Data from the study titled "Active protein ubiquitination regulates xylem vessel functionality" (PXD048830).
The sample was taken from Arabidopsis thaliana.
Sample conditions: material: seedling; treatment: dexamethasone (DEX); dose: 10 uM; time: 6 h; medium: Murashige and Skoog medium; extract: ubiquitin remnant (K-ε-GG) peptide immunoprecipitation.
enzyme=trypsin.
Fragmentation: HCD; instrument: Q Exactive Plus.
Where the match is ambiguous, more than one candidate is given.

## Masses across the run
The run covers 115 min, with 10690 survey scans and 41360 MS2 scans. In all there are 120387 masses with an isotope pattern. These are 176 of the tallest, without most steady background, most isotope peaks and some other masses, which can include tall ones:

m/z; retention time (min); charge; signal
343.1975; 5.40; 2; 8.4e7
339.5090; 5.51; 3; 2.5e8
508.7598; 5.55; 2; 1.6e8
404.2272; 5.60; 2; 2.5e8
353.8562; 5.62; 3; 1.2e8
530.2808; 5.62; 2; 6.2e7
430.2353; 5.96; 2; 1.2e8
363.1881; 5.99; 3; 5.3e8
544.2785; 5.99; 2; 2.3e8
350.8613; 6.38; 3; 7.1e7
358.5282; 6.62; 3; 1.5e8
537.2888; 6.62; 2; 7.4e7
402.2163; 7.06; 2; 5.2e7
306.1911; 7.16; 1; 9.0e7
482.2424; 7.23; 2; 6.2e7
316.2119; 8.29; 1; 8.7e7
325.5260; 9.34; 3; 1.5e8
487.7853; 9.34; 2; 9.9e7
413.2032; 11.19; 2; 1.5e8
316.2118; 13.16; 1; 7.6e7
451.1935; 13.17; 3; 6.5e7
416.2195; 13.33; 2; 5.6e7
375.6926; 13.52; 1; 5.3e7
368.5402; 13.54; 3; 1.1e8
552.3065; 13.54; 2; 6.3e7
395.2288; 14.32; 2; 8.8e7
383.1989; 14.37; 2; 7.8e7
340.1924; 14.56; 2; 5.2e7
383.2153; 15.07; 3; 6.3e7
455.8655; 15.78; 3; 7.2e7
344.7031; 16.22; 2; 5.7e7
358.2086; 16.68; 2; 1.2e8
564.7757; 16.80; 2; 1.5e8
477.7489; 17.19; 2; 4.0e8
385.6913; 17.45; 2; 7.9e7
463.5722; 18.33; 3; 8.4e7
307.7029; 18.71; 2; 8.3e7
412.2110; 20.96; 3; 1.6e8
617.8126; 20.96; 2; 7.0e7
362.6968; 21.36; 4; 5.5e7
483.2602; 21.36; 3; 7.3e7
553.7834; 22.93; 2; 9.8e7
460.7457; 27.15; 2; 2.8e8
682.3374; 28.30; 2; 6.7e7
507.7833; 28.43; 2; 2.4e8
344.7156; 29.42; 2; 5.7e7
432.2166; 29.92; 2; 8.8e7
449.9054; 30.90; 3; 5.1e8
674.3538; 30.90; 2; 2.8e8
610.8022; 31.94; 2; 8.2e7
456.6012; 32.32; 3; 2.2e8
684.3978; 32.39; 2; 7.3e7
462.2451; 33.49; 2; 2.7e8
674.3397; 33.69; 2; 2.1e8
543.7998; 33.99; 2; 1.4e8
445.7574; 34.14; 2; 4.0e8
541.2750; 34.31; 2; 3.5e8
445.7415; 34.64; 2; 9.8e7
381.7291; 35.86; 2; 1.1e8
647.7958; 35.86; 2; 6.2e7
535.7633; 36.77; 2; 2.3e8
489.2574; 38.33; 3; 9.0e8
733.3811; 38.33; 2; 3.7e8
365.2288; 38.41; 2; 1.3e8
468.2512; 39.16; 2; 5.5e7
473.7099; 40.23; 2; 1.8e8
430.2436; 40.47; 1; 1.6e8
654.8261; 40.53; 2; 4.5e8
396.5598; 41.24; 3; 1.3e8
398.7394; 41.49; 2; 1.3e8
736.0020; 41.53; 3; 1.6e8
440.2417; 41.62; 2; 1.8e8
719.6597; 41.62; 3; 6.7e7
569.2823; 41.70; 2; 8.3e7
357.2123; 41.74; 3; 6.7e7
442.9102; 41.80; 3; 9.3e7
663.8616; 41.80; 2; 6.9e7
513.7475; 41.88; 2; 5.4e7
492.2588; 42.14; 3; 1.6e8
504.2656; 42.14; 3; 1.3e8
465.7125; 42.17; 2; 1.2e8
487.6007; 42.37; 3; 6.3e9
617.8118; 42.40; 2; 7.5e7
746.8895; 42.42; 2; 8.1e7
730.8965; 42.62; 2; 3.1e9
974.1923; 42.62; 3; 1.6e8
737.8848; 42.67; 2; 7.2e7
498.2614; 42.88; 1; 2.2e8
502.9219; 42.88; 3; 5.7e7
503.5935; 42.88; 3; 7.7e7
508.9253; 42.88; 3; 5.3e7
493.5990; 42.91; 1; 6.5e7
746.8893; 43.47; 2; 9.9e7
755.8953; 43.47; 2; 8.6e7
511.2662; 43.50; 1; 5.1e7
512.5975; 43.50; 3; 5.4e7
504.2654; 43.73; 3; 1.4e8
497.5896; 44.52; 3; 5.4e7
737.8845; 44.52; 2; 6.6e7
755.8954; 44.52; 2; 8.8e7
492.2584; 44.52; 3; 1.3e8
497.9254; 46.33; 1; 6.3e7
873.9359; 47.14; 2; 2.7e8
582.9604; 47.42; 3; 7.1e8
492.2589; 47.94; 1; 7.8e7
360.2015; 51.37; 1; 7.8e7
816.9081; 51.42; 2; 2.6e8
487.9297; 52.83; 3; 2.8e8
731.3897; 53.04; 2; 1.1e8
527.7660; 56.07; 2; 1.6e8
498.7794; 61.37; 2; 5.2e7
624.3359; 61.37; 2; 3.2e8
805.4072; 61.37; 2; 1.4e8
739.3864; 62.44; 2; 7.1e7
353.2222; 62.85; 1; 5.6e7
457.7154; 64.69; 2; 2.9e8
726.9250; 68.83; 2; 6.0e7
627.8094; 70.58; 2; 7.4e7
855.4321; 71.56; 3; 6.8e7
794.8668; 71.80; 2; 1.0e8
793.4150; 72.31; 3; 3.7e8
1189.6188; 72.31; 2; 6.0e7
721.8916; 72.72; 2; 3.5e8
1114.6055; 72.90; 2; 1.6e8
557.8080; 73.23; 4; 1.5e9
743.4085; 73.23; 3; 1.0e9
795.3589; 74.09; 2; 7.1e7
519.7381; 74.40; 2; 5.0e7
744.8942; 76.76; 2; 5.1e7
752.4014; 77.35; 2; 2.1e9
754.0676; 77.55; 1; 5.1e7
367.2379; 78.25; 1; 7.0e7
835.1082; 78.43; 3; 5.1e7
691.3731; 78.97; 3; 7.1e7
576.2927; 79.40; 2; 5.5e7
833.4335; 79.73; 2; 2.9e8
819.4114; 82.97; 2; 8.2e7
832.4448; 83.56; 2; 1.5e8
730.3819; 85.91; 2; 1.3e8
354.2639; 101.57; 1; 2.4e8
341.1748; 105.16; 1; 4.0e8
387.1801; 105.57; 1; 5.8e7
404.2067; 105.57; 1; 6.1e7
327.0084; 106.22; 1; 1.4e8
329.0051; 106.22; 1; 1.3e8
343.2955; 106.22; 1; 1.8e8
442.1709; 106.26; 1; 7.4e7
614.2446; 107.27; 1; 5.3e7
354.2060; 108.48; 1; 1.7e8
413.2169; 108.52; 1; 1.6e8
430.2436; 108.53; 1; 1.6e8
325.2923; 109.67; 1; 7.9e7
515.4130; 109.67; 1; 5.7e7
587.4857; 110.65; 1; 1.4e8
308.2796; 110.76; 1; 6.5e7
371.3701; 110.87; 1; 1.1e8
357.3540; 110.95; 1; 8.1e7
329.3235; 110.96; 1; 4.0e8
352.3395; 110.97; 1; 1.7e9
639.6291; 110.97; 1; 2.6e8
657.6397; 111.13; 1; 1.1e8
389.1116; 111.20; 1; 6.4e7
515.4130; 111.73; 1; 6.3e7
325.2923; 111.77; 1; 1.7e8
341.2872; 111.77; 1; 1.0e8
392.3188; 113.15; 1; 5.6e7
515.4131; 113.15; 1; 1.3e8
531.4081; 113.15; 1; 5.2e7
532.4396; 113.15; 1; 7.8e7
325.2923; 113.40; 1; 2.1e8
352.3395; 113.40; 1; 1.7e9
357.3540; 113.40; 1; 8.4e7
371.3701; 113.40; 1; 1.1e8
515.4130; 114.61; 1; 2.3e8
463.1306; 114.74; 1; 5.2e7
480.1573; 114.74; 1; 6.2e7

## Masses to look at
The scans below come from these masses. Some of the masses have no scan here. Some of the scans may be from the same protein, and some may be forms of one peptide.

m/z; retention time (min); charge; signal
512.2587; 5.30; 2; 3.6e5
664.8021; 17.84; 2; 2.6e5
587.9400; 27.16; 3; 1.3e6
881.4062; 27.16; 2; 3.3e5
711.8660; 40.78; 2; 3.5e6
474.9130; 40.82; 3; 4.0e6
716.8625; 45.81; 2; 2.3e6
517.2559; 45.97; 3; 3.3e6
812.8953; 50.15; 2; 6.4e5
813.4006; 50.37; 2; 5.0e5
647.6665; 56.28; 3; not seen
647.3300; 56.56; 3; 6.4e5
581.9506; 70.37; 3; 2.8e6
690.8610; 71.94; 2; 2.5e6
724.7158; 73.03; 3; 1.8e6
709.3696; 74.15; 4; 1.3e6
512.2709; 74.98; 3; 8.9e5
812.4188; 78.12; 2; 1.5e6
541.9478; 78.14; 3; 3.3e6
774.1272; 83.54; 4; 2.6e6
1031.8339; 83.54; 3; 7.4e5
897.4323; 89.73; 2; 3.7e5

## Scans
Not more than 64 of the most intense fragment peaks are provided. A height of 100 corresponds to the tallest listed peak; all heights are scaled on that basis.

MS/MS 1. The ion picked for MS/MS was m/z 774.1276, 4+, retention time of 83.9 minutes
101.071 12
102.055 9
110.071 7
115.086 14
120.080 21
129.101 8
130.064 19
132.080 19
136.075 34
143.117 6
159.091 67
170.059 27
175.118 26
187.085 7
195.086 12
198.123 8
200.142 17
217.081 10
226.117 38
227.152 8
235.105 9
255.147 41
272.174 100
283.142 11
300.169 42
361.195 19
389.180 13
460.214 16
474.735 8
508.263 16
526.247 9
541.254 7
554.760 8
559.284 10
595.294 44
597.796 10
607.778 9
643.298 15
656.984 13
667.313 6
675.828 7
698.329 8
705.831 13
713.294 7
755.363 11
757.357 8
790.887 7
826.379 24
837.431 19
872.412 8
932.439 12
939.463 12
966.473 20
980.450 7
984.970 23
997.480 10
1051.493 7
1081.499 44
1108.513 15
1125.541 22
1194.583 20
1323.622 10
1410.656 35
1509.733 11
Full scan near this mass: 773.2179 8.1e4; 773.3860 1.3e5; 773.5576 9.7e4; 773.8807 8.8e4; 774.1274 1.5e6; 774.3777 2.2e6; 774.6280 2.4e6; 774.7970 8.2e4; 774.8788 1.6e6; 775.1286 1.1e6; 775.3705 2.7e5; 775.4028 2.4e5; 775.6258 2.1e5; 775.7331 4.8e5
Rank 1: WLIENHGFQPQYAVSELDEK(gg)SFWR (99%)
Source protein: Delta(24)-sterol reductase (DIM, Q39085)
Fragment assignments: 272.174 -> a2; 159.091 -> Imm-W; 1081.499 -> y7; 595.294 -> y4; 300.169 -> b2; 226.117 -> QP internal; 1410.656 -> y10; 136.075 -> Imm-Y; 175.118 -> y1; 984.970 -> y15++; 1125.541 -> b9; 120.080 -> Imm-F; 1194.583 -> y8; 966.473 -> y6; 837.431 -> y5; 361.195 -> y2; 508.263 -> y3; 460.214 -> PQYA internal; 1108.513 -> b9-NH3; 656.984 -> y15+++; 389.180 -> PQY internal; 705.831 -> y10++; 195.086 -> HG internal; 101.071 -> Imm-Q; 755.363 -> y11++; 1509.733 -> y11; 1323.622 -> y9; 559.284 -> PQYAV internal; 217.081 -> SE internal; 597.796 -> y8++; 997.480 -> b8; 235.105 -> YA internal; 102.055 -> Imm-E; 474.735 -> y6-H2O++; 198.123 -> QP-CO internal; 757.357 -> b12++; 872.412 -> y13++; 554.760 -> b9-NH3++; 675.828 -> b11++; 110.071 -> Imm-H; 980.450 -> b8-NH3; 541.254 -> y7++; 790.887 -> y12++; 667.313 -> b11-NH3++

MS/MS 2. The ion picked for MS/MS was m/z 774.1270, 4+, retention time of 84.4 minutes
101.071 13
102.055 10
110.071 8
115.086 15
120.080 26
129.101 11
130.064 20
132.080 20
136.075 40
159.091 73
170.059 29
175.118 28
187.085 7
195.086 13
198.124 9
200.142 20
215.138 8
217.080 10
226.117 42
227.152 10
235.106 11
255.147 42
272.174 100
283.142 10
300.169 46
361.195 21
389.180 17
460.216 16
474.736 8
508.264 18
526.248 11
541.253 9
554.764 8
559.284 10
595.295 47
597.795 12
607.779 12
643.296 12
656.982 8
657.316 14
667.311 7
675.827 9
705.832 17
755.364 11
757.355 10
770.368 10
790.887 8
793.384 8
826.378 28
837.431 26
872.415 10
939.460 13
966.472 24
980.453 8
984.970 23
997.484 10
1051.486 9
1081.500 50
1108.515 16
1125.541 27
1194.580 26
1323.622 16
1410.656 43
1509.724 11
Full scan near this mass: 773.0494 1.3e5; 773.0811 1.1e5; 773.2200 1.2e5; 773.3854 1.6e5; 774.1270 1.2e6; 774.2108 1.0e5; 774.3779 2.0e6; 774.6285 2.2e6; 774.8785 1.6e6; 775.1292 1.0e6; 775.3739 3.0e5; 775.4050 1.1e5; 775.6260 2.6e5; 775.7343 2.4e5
Same precursor as scan 1. Recurring here: that scan's y10, y10++, y11, y11++, y12++, y13++, y15++ and y15+++.
Rank 1: WLIENHGFQPQYAVSELDEK(gg)SFWR (99%)
Source protein: Delta(24)-sterol reductase (DIM, Q39085)
Fragment assignments: 272.174 -> a2; 159.091 -> Imm-W; 1081.500 -> y7; 595.295 -> y4; 300.169 -> b2; 1410.656 -> y10; 226.117 -> QP internal; 136.075 -> Imm-Y; 175.118 -> y1; 1125.541 -> b9; 1194.580 -> y8; 837.431 -> y5; 120.080 -> Imm-F; 966.472 -> y6; 984.970 -> y15++; 361.195 -> y2; 508.264 -> y3; 705.832 -> y10++; 389.180 -> PQY internal; 1323.622 -> y9; 460.216 -> PQYA internal; 1108.515 -> b9-NH3; 657.316 -> y15+++ isotope; 101.071 -> Imm-Q; 195.086 -> HG internal; 597.795 -> y8++; 1509.724 -> y11; 755.364 -> y11++; 235.106 -> YA internal; 872.415 -> y13++; 559.284 -> PQYAV internal; 757.355 -> b12++; 997.484 -> b8; 102.055 -> Imm-E; 217.080 -> SE internal; 541.253 -> y7++; 198.124 -> QP-CO internal; 675.827 -> b11++; 656.982 -> y15+++; 474.736 -> y6-H2O++; 980.453 -> b8-NH3; 554.764 -> b9-NH3++; 110.071 -> Imm-H; 790.887 -> y12++; 667.311 -> b11-NH3++

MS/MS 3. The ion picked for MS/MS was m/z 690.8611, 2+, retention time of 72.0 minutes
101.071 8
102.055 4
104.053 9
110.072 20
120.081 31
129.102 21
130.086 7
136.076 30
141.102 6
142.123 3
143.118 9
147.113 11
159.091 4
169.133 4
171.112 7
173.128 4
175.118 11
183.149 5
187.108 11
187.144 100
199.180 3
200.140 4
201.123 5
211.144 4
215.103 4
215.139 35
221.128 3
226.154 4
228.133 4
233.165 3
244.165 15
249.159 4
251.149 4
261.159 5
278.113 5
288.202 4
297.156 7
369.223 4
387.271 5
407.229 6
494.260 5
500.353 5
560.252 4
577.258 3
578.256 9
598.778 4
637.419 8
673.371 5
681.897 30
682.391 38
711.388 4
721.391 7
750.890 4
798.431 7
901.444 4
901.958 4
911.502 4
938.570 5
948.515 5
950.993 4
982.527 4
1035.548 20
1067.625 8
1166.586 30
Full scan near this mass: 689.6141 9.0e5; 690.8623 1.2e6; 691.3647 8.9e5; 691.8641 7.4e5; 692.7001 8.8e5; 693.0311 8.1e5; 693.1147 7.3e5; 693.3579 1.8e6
Rank 1: TIMSNLNLSYPK (99%)
Source protein: Persulfide dioxygenase ETHE1 homolog, mitochondrial (GLY3, Q9C8L4)
Fragment assignments: 187.144 -> a2; 215.139 -> b2; 136.076 -> Imm-Y; 1166.586 -> y10; 129.102 -> y1-H2O; 1035.548 -> y9; 244.165 -> y2; 147.113 -> y1; 104.053 -> Imm-M; 721.391 -> y6; 130.086 -> y1-NH3; 407.229 -> y3; 948.515 -> y8; 494.260 -> y4; 201.123 -> LS internal; 228.133 -> NL internal; 173.128 -> LS-CO internal; 200.140 -> NL-CO internal; 226.154 -> y2-H2O

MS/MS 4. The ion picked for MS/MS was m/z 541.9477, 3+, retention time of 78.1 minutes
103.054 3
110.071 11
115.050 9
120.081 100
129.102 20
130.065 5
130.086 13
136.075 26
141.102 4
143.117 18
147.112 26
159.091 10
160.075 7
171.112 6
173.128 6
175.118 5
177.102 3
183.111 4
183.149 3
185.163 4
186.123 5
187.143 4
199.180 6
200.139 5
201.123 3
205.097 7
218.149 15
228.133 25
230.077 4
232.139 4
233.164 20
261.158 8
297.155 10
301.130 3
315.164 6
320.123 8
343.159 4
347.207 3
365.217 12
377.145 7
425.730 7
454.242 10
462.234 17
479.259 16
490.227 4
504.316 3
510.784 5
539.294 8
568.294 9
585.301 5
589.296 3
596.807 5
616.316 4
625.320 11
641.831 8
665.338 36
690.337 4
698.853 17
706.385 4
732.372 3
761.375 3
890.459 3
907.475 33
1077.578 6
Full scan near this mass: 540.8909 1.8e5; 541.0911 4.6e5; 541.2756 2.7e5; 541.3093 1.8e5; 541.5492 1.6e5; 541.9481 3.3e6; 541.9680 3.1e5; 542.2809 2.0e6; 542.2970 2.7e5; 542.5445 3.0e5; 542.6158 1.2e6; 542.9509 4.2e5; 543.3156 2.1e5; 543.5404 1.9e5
Rank 1: GGLFGDGIK(gg)WNFAK (99%)
Source protein: Probable phospholipid hydroperoxide glutathione peroxidase 6, mitochondrial (GPX6, O48646)
Fragment assignments: 120.081 -> Imm-F; 665.338 -> y5; 907.475 -> y6; 147.112 -> y1; 228.133 -> b3; 233.164 -> LF-CO internal; 129.102 -> y1-H2O; 143.117 -> GL-CO internal; 698.853 -> y11++; 462.234 -> y4-NH3; 479.259 -> y4; 218.149 -> y2; 130.086 -> y1-NH3; 365.217 -> y3; 625.320 -> y10++; 159.091 -> Imm-W; 454.242 -> y6++; 115.050 -> b2; 539.294 -> y8++; 261.158 -> LF internal; 320.123 -> FGD internal; 205.097 -> FG internal; 377.145 -> FGDG internal; 171.112 -> GL internal; 1077.578 -> y8; 200.139 -> a3; 510.784 -> y7++; 596.807 -> y9++; 690.337 -> y11-NH3++; 230.077 -> GDG internal; 183.111 -> y3++; 616.316 -> y10-H2O++; 343.159 -> GDGI internal; 301.130 -> WN internal; 201.123 -> y2-NH3; 177.102 -> FG-CO internal; 347.207 -> y3-H2O

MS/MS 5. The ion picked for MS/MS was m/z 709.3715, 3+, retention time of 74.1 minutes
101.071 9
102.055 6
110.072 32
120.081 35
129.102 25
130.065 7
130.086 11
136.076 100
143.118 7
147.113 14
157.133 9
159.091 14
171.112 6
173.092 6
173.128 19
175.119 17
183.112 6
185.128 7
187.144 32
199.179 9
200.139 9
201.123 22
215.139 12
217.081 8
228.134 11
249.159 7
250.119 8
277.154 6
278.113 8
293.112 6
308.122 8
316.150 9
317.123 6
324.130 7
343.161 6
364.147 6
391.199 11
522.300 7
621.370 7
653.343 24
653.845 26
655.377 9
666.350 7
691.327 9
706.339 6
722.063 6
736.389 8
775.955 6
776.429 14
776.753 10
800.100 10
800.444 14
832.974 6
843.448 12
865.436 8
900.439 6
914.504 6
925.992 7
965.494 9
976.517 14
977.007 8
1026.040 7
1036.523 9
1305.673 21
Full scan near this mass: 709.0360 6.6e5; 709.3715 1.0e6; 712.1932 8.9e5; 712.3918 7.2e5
Rank 1: LSDINYIPTK(gg)EDVLYAR picked at isotope +2 (99%)
Source protein: Guanine nucleotide-binding protein alpha-1 subunit (GPA1, P18064)
Fragment assignments: 136.076 -> Imm-Y; 653.845 -> y10++ isotope; 653.343 -> y10++; 201.123 -> b2; 1305.673 -> y10; 173.128 -> a2; 175.119 -> y1; 391.199 -> INY internal; 316.150 -> b3; 736.389 -> y6; 865.436 -> y7; 621.370 -> y5; 522.300 -> y4; 183.112 -> b2-H2O; 102.055 -> Imm-E; 706.339 -> b6; 343.161 -> DIN internal

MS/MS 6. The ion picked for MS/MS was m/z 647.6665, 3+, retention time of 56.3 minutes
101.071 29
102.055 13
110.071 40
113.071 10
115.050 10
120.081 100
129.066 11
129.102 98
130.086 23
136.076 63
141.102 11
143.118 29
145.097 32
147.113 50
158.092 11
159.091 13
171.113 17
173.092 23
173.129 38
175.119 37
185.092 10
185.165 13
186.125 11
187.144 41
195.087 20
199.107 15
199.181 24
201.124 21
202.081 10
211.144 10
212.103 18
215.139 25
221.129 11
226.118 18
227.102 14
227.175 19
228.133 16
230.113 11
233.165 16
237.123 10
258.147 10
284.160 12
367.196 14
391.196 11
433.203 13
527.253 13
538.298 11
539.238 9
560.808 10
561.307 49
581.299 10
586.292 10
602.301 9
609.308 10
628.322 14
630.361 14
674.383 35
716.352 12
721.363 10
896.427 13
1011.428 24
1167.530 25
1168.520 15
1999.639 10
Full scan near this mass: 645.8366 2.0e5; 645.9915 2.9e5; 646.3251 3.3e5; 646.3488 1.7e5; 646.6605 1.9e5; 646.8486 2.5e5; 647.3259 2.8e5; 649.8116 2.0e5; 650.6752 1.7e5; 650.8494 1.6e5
Rank 1: KDFGLIVGVDDK(gg)GDGYK picked at isotope +1 (99%)
Source protein: Protein RNA-directed DNA methylation 3 (RDM3, F4JW79)
Fragment assignments: 120.081 -> Imm-F; 129.102 -> y1-H2O; 136.076 -> Imm-Y; 147.113 -> y1; 561.307 -> b5; 674.383 -> b6; 1167.530 -> y10; 1011.428 -> y8; 130.086 -> y1-NH3; 226.118 -> b2-H2O; 227.102 -> b2-NH3; 367.196 -> y3; 896.427 -> y7; 391.196 -> b3; 721.363 -> b13-NH3++; 539.238 -> y5

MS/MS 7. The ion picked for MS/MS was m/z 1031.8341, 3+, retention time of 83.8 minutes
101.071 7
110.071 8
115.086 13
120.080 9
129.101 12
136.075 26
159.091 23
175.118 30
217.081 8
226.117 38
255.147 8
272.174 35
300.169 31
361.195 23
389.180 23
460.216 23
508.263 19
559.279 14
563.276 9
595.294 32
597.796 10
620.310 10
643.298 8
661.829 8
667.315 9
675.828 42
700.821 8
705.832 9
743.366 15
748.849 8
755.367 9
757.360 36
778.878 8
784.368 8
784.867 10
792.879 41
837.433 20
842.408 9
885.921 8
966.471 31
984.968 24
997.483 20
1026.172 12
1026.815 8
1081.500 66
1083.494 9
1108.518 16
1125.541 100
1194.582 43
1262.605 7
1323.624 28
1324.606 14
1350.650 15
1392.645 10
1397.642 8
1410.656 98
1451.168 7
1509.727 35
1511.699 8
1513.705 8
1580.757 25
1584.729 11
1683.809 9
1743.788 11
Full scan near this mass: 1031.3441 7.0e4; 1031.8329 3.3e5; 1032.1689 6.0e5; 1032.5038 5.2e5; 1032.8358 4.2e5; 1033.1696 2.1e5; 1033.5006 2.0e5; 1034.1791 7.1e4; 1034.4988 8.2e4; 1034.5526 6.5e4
The same neutral mass as scan 1, at another charge and at about the same time. Shared peaks include that scan's y8, y8++, y9, y10, y10++, y11, y11++ and y15++.
Rank 1: WLIENHGFQPQYAVSELDEK(gg)SFWR (99%)
Source protein: Delta(24)-sterol reductase (DIM, Q39085)
Fragment assignments: 1125.541 -> b9; 1410.656 -> y10; 1081.500 -> y7; 1194.582 -> y8; 675.828 -> b11++; 792.879 -> b13++; 226.117 -> QP internal; 757.360 -> b12++; 1509.727 -> y11; 272.174 -> a2; 595.294 -> y4; 966.471 -> y6; 300.169 -> b2; 175.118 -> y1; 1323.624 -> y9; 136.075 -> Imm-Y; 1580.757 -> y12; 984.968 -> y15++; 361.195 -> y2; 389.180 -> PQY internal; 460.216 -> PQYA internal; 159.091 -> Imm-W; 837.433 -> y5; 997.483 -> b8; 508.263 -> y3; 1108.518 -> b9-NH3; 1350.650 -> b11; 784.867 -> b13-NH3++ isotope; 1392.645 -> y10-H2O; 597.796 -> y8++; 1683.809 -> b14; 705.832 -> y10++; 563.276 -> b9++; 755.367 -> y11++; 842.408 -> b14++; 120.080 -> Imm-F; 667.315 -> b11-NH3++; 1513.705 -> b12; 110.071 -> Imm-H; 1397.642 -> y22++; 748.849 -> b12-NH3++; 885.921 -> b15++; 217.081 -> SE internal; 784.368 -> b13-NH3++; 101.071 -> Imm-Q; 1451.168 -> b23-H2O++

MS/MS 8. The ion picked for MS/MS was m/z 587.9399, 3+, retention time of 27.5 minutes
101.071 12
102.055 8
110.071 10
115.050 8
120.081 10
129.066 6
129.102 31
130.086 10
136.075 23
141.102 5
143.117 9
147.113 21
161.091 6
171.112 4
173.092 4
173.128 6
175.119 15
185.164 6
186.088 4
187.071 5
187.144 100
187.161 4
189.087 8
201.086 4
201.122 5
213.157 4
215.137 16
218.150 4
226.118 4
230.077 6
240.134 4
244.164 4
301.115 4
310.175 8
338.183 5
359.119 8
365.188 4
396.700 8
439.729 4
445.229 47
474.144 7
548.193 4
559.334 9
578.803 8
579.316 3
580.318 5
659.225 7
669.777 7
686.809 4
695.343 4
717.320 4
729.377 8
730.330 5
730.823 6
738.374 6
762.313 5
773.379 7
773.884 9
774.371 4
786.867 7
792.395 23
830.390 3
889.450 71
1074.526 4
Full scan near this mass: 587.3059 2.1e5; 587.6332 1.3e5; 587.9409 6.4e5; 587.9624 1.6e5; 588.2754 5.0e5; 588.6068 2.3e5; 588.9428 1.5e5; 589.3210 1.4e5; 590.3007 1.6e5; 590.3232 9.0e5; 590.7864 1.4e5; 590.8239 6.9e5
Rank 1: TLDGGEDGQPPDK(gg)YR (99%)
Source protein: Synaptotagmin-1 (SYT1, Q9SKR2)
Fragment assignments: 187.144 -> a2; 889.450 -> y6; 445.229 -> y6++; 792.395 -> y5; 136.075 -> Imm-Y; 215.137 -> b2; 175.119 -> y1; 101.071 -> Imm-Q; 359.119 -> DGGE internal; 396.700 -> y5++; 102.055 -> Imm-E; 115.050 -> GG internal; 230.077 -> DGG internal; 187.071 -> GE internal; 580.318 -> y3; 338.183 -> y2; 226.118 -> QP internal; 695.343 -> y4; 301.115 -> DGQ internal; 1074.526 -> y8; 186.088 -> GQ internal

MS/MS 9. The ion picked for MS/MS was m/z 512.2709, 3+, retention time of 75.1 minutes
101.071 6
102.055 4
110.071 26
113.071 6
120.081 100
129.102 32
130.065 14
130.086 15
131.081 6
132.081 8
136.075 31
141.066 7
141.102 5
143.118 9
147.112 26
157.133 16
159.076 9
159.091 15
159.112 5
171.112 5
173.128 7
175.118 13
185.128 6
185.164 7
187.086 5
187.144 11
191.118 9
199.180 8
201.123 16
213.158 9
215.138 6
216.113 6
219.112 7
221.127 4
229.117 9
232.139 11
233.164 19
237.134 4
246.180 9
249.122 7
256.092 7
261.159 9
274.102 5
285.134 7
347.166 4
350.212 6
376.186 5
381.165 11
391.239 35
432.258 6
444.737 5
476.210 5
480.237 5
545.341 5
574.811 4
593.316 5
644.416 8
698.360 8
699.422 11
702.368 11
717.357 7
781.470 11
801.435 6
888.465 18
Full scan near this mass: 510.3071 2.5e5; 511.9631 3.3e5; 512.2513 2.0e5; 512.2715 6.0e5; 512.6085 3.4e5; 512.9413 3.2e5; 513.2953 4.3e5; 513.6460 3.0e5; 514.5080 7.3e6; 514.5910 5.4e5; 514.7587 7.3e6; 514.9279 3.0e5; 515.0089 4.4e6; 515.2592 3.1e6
Rank 1: GTDIFISVYNLHR (99%)
Source protein: Cytochrome P450 97B3, chloroplastic (CYP97B3, O23365)
Fragment assignments: 120.081 -> Imm-F; 136.075 -> Imm-Y; 110.071 -> Imm-H; 888.465 -> y7; 175.118 -> y1; 702.368 -> y5; 159.076 -> b2; 141.066 -> b2-H2O; 256.092 -> b3-H2O; 131.081 -> a2; 801.435 -> y6; 376.186 -> DIF internal; 274.102 -> b3; 444.737 -> y7++; 574.811 -> y9++

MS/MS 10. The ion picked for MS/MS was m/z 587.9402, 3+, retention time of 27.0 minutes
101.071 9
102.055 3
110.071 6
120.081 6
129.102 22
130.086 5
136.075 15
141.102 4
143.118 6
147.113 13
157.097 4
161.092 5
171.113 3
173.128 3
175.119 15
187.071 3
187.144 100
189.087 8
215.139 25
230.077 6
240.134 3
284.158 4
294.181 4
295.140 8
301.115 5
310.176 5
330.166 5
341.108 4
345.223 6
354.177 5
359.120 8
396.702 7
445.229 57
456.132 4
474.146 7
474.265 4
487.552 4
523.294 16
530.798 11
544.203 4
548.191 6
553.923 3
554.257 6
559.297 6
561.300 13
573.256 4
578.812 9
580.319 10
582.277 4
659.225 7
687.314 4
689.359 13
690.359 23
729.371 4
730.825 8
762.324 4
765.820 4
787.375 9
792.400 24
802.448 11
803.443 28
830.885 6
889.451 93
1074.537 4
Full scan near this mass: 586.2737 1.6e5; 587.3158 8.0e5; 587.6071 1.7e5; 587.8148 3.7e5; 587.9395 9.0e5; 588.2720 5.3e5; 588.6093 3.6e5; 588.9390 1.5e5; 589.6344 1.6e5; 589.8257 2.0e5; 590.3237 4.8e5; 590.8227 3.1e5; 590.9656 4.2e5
Same precursor as scan 8. Shared peaks include that scan's b2, y1, y3, y5, y5++, y6, y6++ and y8.
Rank 1: TLDGGEDGQPPDK(gg)YR (99%)
Source protein: Synaptotagmin-1 (SYT1, Q9SKR2)
Fragment assignments: 187.144 -> a2; 889.451 -> y6; 445.229 -> y6++; 215.139 -> b2; 792.400 -> y5; 136.075 -> Imm-Y; 175.119 -> y1; 580.319 -> y3; 101.071 -> Imm-Q; 359.120 -> DGGE internal; 396.702 -> y5++; 554.257 -> y14+++; 230.077 -> DGG internal; 830.885 -> y14++; 301.115 -> DGQ internal; 330.166 -> b3; 1074.537 -> y8; 573.256 -> b6; 765.820 -> y13-NH3++; 102.055 -> Imm-E; 187.071 -> GE internal

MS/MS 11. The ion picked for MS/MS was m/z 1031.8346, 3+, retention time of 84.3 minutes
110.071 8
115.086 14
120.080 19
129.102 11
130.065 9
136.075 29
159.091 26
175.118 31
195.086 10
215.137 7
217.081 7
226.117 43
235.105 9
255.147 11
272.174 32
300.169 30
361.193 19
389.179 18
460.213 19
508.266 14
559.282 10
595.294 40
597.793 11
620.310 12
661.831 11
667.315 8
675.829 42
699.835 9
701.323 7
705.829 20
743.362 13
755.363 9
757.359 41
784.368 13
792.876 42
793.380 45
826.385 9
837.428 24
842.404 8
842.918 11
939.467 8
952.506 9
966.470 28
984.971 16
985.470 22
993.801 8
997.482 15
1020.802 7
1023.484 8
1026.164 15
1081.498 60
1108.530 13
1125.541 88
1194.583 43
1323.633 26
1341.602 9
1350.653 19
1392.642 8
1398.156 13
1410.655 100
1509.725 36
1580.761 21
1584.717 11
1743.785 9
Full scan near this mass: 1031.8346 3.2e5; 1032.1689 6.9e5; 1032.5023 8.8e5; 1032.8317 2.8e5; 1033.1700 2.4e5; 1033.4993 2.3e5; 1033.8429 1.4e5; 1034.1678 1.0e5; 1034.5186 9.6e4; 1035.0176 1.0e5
Same neutral mass as scan 1, at another charge and at about the same time. Recurring here: scan 1's y8, y8++, y9, y10, y10++, y11, y11++ and y15++.
Rank 1: WLIENHGFQPQYAVSELDEK(gg)SFWR (99%)
Source protein: Delta(24)-sterol reductase (DIM, Q39085)
Fragment assignments: 1410.655 -> y10; 1125.541 -> b9; 1081.498 -> y7; 793.380 -> b13++ isotope; 1194.583 -> y8; 226.117 -> QP internal; 792.876 -> b13++; 675.829 -> b11++; 757.359 -> b12++; 595.294 -> y4; 1509.725 -> y11; 272.174 -> a2; 175.118 -> y1; 300.169 -> b2; 136.075 -> Imm-Y; 966.470 -> y6; 1323.633 -> y9; 159.091 -> Imm-W; 837.428 -> y5; 985.470 -> y15++ isotope; 1580.761 -> y12; 705.829 -> y10++; 361.193 -> y2; 460.213 -> PQYA internal; 1350.653 -> b11; 120.080 -> Imm-F; 389.179 -> PQY internal; 984.971 -> y15++; 997.482 -> b8; 508.266 -> y3; 784.368 -> b13-NH3++; 597.793 -> y8++; 195.086 -> HG internal; 559.282 -> PQYAV internal; 755.363 -> y11++; 235.105 -> YA internal; 1392.642 -> y10-H2O; 667.315 -> b11-NH3++; 110.071 -> Imm-H; 842.404 -> b14++; 217.081 -> SE internal

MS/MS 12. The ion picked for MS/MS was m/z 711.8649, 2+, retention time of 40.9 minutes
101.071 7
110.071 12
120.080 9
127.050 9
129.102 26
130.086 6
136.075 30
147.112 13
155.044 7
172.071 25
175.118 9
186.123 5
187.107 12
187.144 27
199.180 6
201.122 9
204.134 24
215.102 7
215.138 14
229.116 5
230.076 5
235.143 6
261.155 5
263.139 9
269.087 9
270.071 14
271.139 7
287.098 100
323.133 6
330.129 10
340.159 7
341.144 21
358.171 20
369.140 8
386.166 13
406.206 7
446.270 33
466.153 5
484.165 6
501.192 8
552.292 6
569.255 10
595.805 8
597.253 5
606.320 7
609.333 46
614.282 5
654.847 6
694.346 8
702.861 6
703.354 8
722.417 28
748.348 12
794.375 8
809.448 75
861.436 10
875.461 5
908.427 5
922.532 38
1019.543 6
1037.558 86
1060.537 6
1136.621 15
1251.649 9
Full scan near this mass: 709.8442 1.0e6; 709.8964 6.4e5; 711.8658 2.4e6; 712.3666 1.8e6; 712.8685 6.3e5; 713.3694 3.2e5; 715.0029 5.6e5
Rank 1: GNDVDLSIYK(gg)GK (99%)
Source protein: Probable phospholipid hydroperoxide glutathione peroxidase 6, mitochondrial (GPX6, O48646)
Fragment assignments: 287.098 -> b3; 1037.558 -> y8; 809.448 -> y6; 609.333 -> y4; 922.532 -> y7; 446.270 -> y3; 136.075 -> Imm-Y; 722.417 -> y5; 129.102 -> y1-H2O; 172.071 -> b2; 204.134 -> y2; 358.171 -> a4; 1136.621 -> y9; 270.071 -> b3-NH3; 386.166 -> b4; 147.112 -> y1; 187.107 -> y2-NH3; 330.129 -> DVD internal; 201.122 -> LS internal; 1251.649 -> y10; 269.087 -> b3-H2O; 369.140 -> b4-NH3; 703.354 -> parent-NH3++; 501.192 -> b5; 215.102 -> DV internal; 606.320 -> SIYK(gg) internal; 406.206 -> YK(gg) internal; 155.044 -> b2-NH3; 130.086 -> y1-NH3; 484.165 -> b5-NH3; 702.861 -> parent-H2O++; 1019.543 -> y8-H2O; 597.253 -> b6-NH3; 230.076 -> ND internal; 614.282 -> b6; 229.116 -> DL internal; 186.123 -> y2-H2O

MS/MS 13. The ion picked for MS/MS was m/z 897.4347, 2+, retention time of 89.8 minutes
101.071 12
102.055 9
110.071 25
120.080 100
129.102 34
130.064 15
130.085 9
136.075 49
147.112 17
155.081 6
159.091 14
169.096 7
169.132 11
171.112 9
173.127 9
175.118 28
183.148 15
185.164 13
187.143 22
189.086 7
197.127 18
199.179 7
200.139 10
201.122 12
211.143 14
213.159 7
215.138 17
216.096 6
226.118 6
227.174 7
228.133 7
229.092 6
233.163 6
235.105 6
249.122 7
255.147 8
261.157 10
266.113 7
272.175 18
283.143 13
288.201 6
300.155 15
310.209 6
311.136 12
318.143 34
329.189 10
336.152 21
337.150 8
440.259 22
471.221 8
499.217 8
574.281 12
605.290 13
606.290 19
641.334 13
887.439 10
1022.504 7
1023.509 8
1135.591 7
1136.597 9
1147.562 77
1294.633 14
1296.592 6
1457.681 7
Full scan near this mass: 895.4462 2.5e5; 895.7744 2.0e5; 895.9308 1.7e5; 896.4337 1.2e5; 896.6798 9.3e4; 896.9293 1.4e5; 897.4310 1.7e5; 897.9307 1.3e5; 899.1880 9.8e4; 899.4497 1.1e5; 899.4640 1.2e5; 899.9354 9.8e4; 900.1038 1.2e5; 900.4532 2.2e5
Rank 1: STFYFPYWNFPPAR picked at isotope +1 (99%)
Source protein: Cytochrome P450 97B3, chloroplastic (CYP97B3, O23365)
Fragment assignments: 120.080 -> Imm-F; 1147.562 -> y9; 136.075 -> Imm-Y; 318.143 -> b3-H2O; 175.118 -> y1; 440.259 -> y4; 336.152 -> b3; 159.091 -> Imm-W; 1294.633 -> y10; 283.143 -> FY-CO internal; 574.281 -> y9++; 311.136 -> FY internal; 887.439 -> y7; 499.217 -> b4; 471.221 -> a4; 189.086 -> b2; 169.096 -> PA internal; 249.122 -> TF internal; 1457.681 -> y11

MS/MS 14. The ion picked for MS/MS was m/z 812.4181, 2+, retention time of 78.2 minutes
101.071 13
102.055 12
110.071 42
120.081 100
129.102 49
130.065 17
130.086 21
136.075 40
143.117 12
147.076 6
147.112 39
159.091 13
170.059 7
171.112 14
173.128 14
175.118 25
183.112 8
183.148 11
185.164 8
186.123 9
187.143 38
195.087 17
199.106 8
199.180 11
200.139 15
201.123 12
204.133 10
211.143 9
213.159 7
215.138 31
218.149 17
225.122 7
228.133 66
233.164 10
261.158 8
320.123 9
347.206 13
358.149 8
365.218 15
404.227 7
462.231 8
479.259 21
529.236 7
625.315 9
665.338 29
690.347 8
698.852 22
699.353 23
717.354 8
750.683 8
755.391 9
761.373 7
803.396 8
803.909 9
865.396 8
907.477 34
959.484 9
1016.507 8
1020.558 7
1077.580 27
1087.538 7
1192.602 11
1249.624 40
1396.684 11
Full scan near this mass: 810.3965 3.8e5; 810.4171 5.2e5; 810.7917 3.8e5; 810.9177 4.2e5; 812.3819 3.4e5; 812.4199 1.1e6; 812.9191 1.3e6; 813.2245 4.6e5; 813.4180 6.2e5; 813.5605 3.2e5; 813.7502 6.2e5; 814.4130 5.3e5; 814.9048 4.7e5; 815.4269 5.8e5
Same neutral mass as scan 4, in a different charge state and at about the same time. Shared peaks include that scan's y2, y3, y4, y5, y6, y8, y10++ and y11++.
Rank 1: GGLFGDGIK(gg)WNFAK (99%)
Source protein: Probable phospholipid hydroperoxide glutathione peroxidase 6, mitochondrial (GPX6, O48646)
Fragment assignments: 120.081 -> Imm-F; 228.133 -> b3; 129.102 -> y1-H2O; 1249.624 -> y10; 147.112 -> y1; 907.477 -> y6; 665.338 -> y5; 1077.580 -> y8; 699.353 -> y11++ isotope; 698.852 -> y11++; 130.086 -> y1-NH3; 479.259 -> y4; 218.149 -> y2; 200.139 -> a3; 365.218 -> y3; 171.112 -> GL internal; 347.206 -> y3-H2O; 159.091 -> Imm-W; 143.117 -> GL-CO internal; 201.123 -> y2-NH3; 1192.602 -> y9; 1396.684 -> y11; 233.164 -> LF-CO internal; 959.484 -> b9; 625.315 -> y10++; 320.123 -> FGD internal; 755.391 -> y12++; 803.909 -> parent-NH3++; 462.231 -> y4-NH3; 261.158 -> LF internal; 717.354 -> b8; 1020.558 -> y7; 529.236 -> b6-H2O

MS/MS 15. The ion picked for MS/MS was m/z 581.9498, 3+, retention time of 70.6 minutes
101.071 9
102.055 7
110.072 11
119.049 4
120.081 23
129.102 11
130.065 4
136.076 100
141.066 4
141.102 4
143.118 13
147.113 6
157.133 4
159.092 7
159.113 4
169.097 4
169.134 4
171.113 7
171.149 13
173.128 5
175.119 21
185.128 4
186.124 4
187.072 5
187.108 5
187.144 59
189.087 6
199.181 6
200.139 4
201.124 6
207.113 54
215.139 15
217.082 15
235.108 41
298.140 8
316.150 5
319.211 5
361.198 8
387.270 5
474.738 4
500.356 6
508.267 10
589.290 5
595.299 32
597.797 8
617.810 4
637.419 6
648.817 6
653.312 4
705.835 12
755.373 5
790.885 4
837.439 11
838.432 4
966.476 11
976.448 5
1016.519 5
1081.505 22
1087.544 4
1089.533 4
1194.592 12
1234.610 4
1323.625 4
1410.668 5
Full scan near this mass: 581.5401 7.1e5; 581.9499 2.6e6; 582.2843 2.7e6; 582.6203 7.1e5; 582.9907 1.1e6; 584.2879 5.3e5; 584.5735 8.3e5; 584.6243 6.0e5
Relative to scan 2, the neutral mass is about 1349.65 Da lighter. Recurring here: scan 2's y7, y8, y8++, y9, y10, y10++, y11++ and y12++.
Rank 1: YAVSELDEK(gg)SFWR (99%)
Source protein: Delta(24)-sterol reductase (DIM, Q39085)
Fragment assignments: 136.076 -> Imm-Y; 207.113 -> a2; 235.108 -> b2; 595.299 -> y4; 120.081 -> Imm-F; 1081.505 -> y7; 175.119 -> y1; 217.082 -> SE internal; 143.118 -> AV-CO internal; 705.835 -> y10++; 1194.592 -> y8; 837.439 -> y5; 966.476 -> y6; 508.267 -> y3; 361.198 -> y2; 597.797 -> y8++; 298.140 -> VSE-H2O internal; 102.055 -> Imm-E; 159.092 -> Imm-W; 171.113 -> AV internal; 189.087 -> SE-CO internal; 755.373 -> y11++; 1410.668 -> y10; 316.150 -> VSE internal; 589.290 -> y8-NH3++; 187.108 -> VS internal; 474.738 -> y6-H2O++; 653.312 -> y9-H2O++; 169.097 -> VS-H2O internal; 159.113 -> VS-CO internal; 1323.625 -> y9; 790.885 -> y12++

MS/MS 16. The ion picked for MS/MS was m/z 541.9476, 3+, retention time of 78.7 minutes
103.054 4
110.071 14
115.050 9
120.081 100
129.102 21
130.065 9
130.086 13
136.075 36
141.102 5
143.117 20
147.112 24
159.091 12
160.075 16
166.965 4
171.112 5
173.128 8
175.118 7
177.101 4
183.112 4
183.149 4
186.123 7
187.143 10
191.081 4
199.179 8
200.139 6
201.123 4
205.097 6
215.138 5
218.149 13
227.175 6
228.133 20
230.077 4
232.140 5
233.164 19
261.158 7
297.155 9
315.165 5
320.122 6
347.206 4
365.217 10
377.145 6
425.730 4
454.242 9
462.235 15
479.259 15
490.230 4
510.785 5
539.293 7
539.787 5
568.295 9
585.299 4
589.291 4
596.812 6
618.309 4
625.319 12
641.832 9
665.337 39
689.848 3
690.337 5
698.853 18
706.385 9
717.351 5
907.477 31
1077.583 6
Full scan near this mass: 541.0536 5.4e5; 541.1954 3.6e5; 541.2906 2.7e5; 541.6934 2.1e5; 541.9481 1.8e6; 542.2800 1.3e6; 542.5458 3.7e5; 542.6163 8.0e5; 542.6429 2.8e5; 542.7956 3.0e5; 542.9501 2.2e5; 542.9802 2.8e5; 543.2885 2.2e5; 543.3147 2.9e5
The same precursor as scan 4. Shared peaks include scan 4's y6, y6++, y7++, y8, y8++, y9++, y10++ and y11++.
Rank 1: GGLFGDGIK(gg)WNFAK (99%)
Source protein: Probable phospholipid hydroperoxide glutathione peroxidase 6, mitochondrial (GPX6, O48646)
Fragment assignments: 120.081 -> Imm-F; 665.337 -> y5; 907.477 -> y6; 147.112 -> y1; 129.102 -> y1-H2O; 228.133 -> b3; 143.117 -> GL-CO internal; 233.164 -> LF-CO internal; 698.853 -> y11++; 479.259 -> y4; 462.235 -> y4-NH3; 218.149 -> y2; 130.086 -> y1-NH3; 159.091 -> Imm-W; 625.319 -> y10++; 365.217 -> y3; 454.242 -> y6++; 115.050 -> b2; 261.158 -> LF internal; 539.293 -> y8++; 1077.583 -> y8; 596.812 -> y9++; 320.122 -> FGD internal; 200.139 -> a3; 205.097 -> FG internal; 377.145 -> FGDG internal; 171.112 -> GL internal; 690.337 -> y11-NH3++; 510.785 -> y7++; 717.351 -> b8; 230.077 -> GDG internal; 201.123 -> y2-NH3; 177.101 -> FG-CO internal; 183.112 -> y3++; 347.206 -> y3-H2O; 689.848 -> y11-H2O++

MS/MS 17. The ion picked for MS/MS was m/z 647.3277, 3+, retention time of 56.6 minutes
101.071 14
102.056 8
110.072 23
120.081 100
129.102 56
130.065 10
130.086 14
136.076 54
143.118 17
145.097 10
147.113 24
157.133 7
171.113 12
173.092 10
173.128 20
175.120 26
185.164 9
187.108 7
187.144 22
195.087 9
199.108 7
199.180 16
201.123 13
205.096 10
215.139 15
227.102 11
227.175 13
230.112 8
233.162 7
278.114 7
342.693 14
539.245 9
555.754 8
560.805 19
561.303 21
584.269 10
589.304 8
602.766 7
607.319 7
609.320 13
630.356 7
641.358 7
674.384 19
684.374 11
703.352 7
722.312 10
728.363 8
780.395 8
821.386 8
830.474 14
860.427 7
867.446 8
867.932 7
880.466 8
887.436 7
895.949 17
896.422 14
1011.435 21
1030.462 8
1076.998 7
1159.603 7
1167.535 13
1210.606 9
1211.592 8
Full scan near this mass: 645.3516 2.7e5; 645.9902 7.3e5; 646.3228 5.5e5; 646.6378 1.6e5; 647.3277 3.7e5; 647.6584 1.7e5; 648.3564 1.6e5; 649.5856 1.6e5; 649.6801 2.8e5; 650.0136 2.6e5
Rank 1: KDFGLIVGVDDK(gg)GDGYK (99%)
Source protein: Protein RNA-directed DNA methylation 3 (RDM3, F4JW79)
Fragment assignments: 120.081 -> Imm-F; 129.102 -> y1-H2O; 136.076 -> Imm-Y; 147.113 -> y1; 561.303 -> b5; 1011.435 -> y8; 674.384 -> b6; 130.086 -> y1-NH3; 896.422 -> y7; 830.474 -> b8; 1167.535 -> y10; 227.102 -> b2-NH3; 584.269 -> y10++; 539.245 -> y5; 555.754 -> y9++; 1159.603 -> b11

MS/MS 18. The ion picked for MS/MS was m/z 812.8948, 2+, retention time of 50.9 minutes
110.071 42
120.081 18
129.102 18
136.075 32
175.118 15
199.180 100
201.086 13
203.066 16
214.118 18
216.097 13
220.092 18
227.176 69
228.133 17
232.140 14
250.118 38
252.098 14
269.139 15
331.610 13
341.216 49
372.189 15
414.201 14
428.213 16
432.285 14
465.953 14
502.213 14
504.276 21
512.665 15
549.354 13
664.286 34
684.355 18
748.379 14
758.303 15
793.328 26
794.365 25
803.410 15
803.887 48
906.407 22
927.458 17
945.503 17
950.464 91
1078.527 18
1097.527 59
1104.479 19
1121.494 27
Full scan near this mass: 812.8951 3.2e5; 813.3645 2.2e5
Rank 1: LLNYNTLEK(gg)SDNS (99%)
Source protein: DNA-directed RNA polymerases II, IV and V subunit 10 (NRPB10, Q8LFJ6)
Fragment assignments: 199.180 -> a2; 227.176 -> b2; 341.216 -> b3; 803.887 -> parent-H2O++; 664.286 -> y5; 136.075 -> Imm-Y; 1121.494 -> y9; 793.328 -> y6; 906.407 -> y7; 504.276 -> b4; 1104.479 -> y9-NH3; 220.092 -> y2; 228.133 -> LN internal; 203.066 -> y2-NH3; 216.097 -> NT internal

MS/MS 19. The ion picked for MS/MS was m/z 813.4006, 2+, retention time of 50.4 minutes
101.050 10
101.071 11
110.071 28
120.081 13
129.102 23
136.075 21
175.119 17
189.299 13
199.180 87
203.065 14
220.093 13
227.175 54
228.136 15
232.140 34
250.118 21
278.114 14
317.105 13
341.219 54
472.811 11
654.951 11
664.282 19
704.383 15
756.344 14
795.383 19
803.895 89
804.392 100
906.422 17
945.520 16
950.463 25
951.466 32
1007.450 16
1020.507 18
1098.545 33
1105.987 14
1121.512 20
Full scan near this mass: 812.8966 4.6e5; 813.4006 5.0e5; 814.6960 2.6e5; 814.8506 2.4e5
Rank 1: LLNYNTLEK(gg)SDNS picked at isotope +1 (98%)
Source protein: DNA-directed RNA polymerases II, IV and V subunit 10 (NRPB10, Q8LFJ6)
Fragment assignments: 804.392 -> parent-NH3++; 803.895 -> parent-H2O++; 199.180 -> a2; 341.219 -> b3; 227.175 -> b2; 250.118 -> NY-CO internal; 136.075 -> Imm-Y; 1121.512 -> y9; 664.282 -> y5; 906.422 -> y7; 1007.450 -> y8; 228.136 -> LN internal; 203.065 -> y2-NH3; 756.344 -> y12++; 278.114 -> NY internal; 220.093 -> y2; 317.105 -> y3-H2O

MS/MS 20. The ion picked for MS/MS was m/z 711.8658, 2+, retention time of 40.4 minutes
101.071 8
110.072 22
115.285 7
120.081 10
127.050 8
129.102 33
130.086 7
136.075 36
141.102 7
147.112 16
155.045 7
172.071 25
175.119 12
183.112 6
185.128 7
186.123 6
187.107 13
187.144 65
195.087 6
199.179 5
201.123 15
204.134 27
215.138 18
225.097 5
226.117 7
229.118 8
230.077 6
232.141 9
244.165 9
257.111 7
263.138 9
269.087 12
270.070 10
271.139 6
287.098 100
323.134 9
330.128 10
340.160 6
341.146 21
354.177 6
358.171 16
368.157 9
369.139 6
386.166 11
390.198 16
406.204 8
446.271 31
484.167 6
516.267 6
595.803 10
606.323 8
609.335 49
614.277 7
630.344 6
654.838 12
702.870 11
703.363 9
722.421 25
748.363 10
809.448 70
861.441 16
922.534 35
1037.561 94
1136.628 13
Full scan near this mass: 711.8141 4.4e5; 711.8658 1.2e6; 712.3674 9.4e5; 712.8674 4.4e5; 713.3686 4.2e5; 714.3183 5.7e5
Same precursor as scan 12. The peaks in common include scan 12's y2, y3, y4, y5, y6, y7, y8 and y9.
Rank 1: GNDVDLSIYK(gg)GK (99%)
Source protein: Probable phospholipid hydroperoxide glutathione peroxidase 6, mitochondrial (GPX6, O48646)
Fragment assignments: 287.098 -> b3; 1037.561 -> y8; 809.448 -> y6; 609.335 -> y4; 136.075 -> Imm-Y; 922.534 -> y7; 129.102 -> y1-H2O; 446.271 -> y3; 204.134 -> y2; 722.421 -> y5; 172.071 -> b2; 147.112 -> y1; 358.171 -> a4; 201.123 -> LS internal; 187.107 -> y2-NH3; 1136.628 -> y9; 269.087 -> b3-H2O; 386.166 -> b4; 330.128 -> DVD internal; 270.070 -> b3-NH3; 368.157 -> b4-H2O; 229.118 -> DL internal; 606.323 -> SIYK(gg) internal; 614.277 -> b6; 130.086 -> y1-NH3; 155.045 -> b2-NH3; 186.123 -> y2-H2O; 183.112 -> LS-H2O internal; 369.139 -> b4-NH3; 230.077 -> ND internal; 484.167 -> b5-NH3

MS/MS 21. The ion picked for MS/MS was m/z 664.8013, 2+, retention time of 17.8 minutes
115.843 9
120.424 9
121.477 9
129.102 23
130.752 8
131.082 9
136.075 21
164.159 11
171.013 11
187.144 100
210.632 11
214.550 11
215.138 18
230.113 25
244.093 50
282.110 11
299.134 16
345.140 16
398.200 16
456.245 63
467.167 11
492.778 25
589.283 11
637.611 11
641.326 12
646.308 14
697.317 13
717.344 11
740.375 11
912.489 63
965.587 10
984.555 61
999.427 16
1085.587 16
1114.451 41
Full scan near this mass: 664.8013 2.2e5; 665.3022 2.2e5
Compared with scan 8, this peptide measures about 433.21 Da lighter. The peaks in common include that scan's b2. Shifted by that mass: scan 8's y6 to 456.245 (y4 here), y8 to 641.326 (y6 here).
Rank 1: TLDGGEDGQPPDK (85%)
Source protein: Synaptotagmin-1 (SYT1, Q9SKR2)
Fragment assignments: 187.144 -> a2; 456.245 -> y4; 244.093 -> GGE internal; 1114.451 -> y11; 129.102 -> y1-H2O; 215.138 -> b2; 999.427 -> y10; 641.326 -> y6

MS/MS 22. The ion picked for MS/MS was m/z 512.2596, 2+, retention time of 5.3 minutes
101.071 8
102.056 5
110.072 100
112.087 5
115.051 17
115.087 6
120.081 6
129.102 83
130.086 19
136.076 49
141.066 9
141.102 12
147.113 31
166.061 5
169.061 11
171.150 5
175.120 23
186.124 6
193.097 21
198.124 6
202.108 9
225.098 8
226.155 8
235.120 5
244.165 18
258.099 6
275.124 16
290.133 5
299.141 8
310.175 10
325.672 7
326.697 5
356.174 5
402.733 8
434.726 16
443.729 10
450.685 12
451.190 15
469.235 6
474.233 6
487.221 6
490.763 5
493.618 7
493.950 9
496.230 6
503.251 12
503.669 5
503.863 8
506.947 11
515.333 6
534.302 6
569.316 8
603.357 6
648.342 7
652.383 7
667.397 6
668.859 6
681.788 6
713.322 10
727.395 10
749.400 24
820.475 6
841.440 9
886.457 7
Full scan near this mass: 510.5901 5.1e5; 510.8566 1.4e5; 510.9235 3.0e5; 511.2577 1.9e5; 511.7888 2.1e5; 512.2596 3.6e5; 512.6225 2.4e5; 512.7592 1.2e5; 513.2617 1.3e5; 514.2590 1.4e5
Rank 1: HHTNPYVR (80%)
Source protein: Synaptotagmin-1 (SYT1, Q9SKR2), if the peptide is right
Fragment assignments: 110.072 -> Imm-H; 136.076 -> Imm-Y; 749.400 -> y6; 175.120 -> y1; 434.726 -> y7-H2O++; 275.124 -> b2; 503.251 -> parent-H2O++; 443.729 -> y7++; 886.457 -> y7; 648.342 -> y5; 534.302 -> y4; 474.233 -> NPYV internal; 112.087 -> Imm-R-NH3

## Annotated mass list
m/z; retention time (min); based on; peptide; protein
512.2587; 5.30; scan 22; HHTNPYVR (uncertain); SYT1, if the peptide is right
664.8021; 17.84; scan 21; TLDGGEDGQPPDK; SYT1
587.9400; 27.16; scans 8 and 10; TLDGGEDGQPPDK(gg)YR; SYT1
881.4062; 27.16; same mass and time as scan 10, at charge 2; TLDGGEDGQPPDK(gg)YR; SYT1
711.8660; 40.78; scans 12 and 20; GNDVDLSIYK(gg)GK; GPX6
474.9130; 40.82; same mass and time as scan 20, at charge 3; GNDVDLSIYK(gg)GK; GPX6
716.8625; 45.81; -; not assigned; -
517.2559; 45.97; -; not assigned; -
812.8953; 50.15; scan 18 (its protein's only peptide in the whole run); LLNYNTLEK(gg)SDNS; NRPB10 (rests on one peptide)
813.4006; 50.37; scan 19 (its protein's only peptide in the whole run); LLNYNTLEK(gg)SDNS picked at isotope +1; NRPB10 (rests on one peptide)
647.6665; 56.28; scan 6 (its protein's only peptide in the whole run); KDFGLIVGVDDK(gg)GDGYK picked at isotope +1; RDM3 (rests on one peptide)
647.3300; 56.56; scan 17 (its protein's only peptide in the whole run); KDFGLIVGVDDK(gg)GDGYK; RDM3 (rests on one peptide)
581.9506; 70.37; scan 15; YAVSELDEK(gg)SFWR; DIM
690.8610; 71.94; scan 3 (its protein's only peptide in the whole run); TIMSNLNLSYPK; GLY3 (rests on one peptide)
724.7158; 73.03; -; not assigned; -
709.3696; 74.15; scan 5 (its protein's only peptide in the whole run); LSDINYIPTK(gg)EDVLYAR picked at isotope +2; GPA1 (rests on one peptide)
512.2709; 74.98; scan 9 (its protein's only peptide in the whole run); GTDIFISVYNLHR; CYP97B3 (rests on one peptide)
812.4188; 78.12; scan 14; GGLFGDGIK(gg)WNFAK; GPX6
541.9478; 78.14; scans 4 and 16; GGLFGDGIK(gg)WNFAK; GPX6
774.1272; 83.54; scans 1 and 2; WLIENHGFQPQYAVSELDEK(gg)SFWR; DIM
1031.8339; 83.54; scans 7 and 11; WLIENHGFQPQYAVSELDEK(gg)SFWR; DIM
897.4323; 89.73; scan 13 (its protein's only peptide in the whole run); STFYFPYWNFPPAR picked at isotope +1; CYP97B3 (rests on one peptide)

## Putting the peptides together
- Scans 1, 2, 7, 11 and 15: 2 peptides of Delta(24)-sterol reductase (DIM, Q39085). These scans cover residues 485-508 of its 561 residues.
- Scans 4, 12, 14, 16 and 20: 2 peptides of Probable phospholipid hydroperoxide glutathione peroxidase 6, mitochondrial (GPX6, O48646). These scans cover residues 83-94 and 185-198 of its 232 residues.
- Scans 8, 10 and 21: 2 peptides of Synaptotagmin-1 (SYT1, Q9SKR2). These scans cover residues 367-381 of its 541 residues. Scan 22 may belong here too.
- Scans 9 and 13: 2 peptides of Cytochrome P450 97B3, chloroplastic (CYP97B3, O23365). These scans cover residues 267-280 and 452-464 of its 580 residues.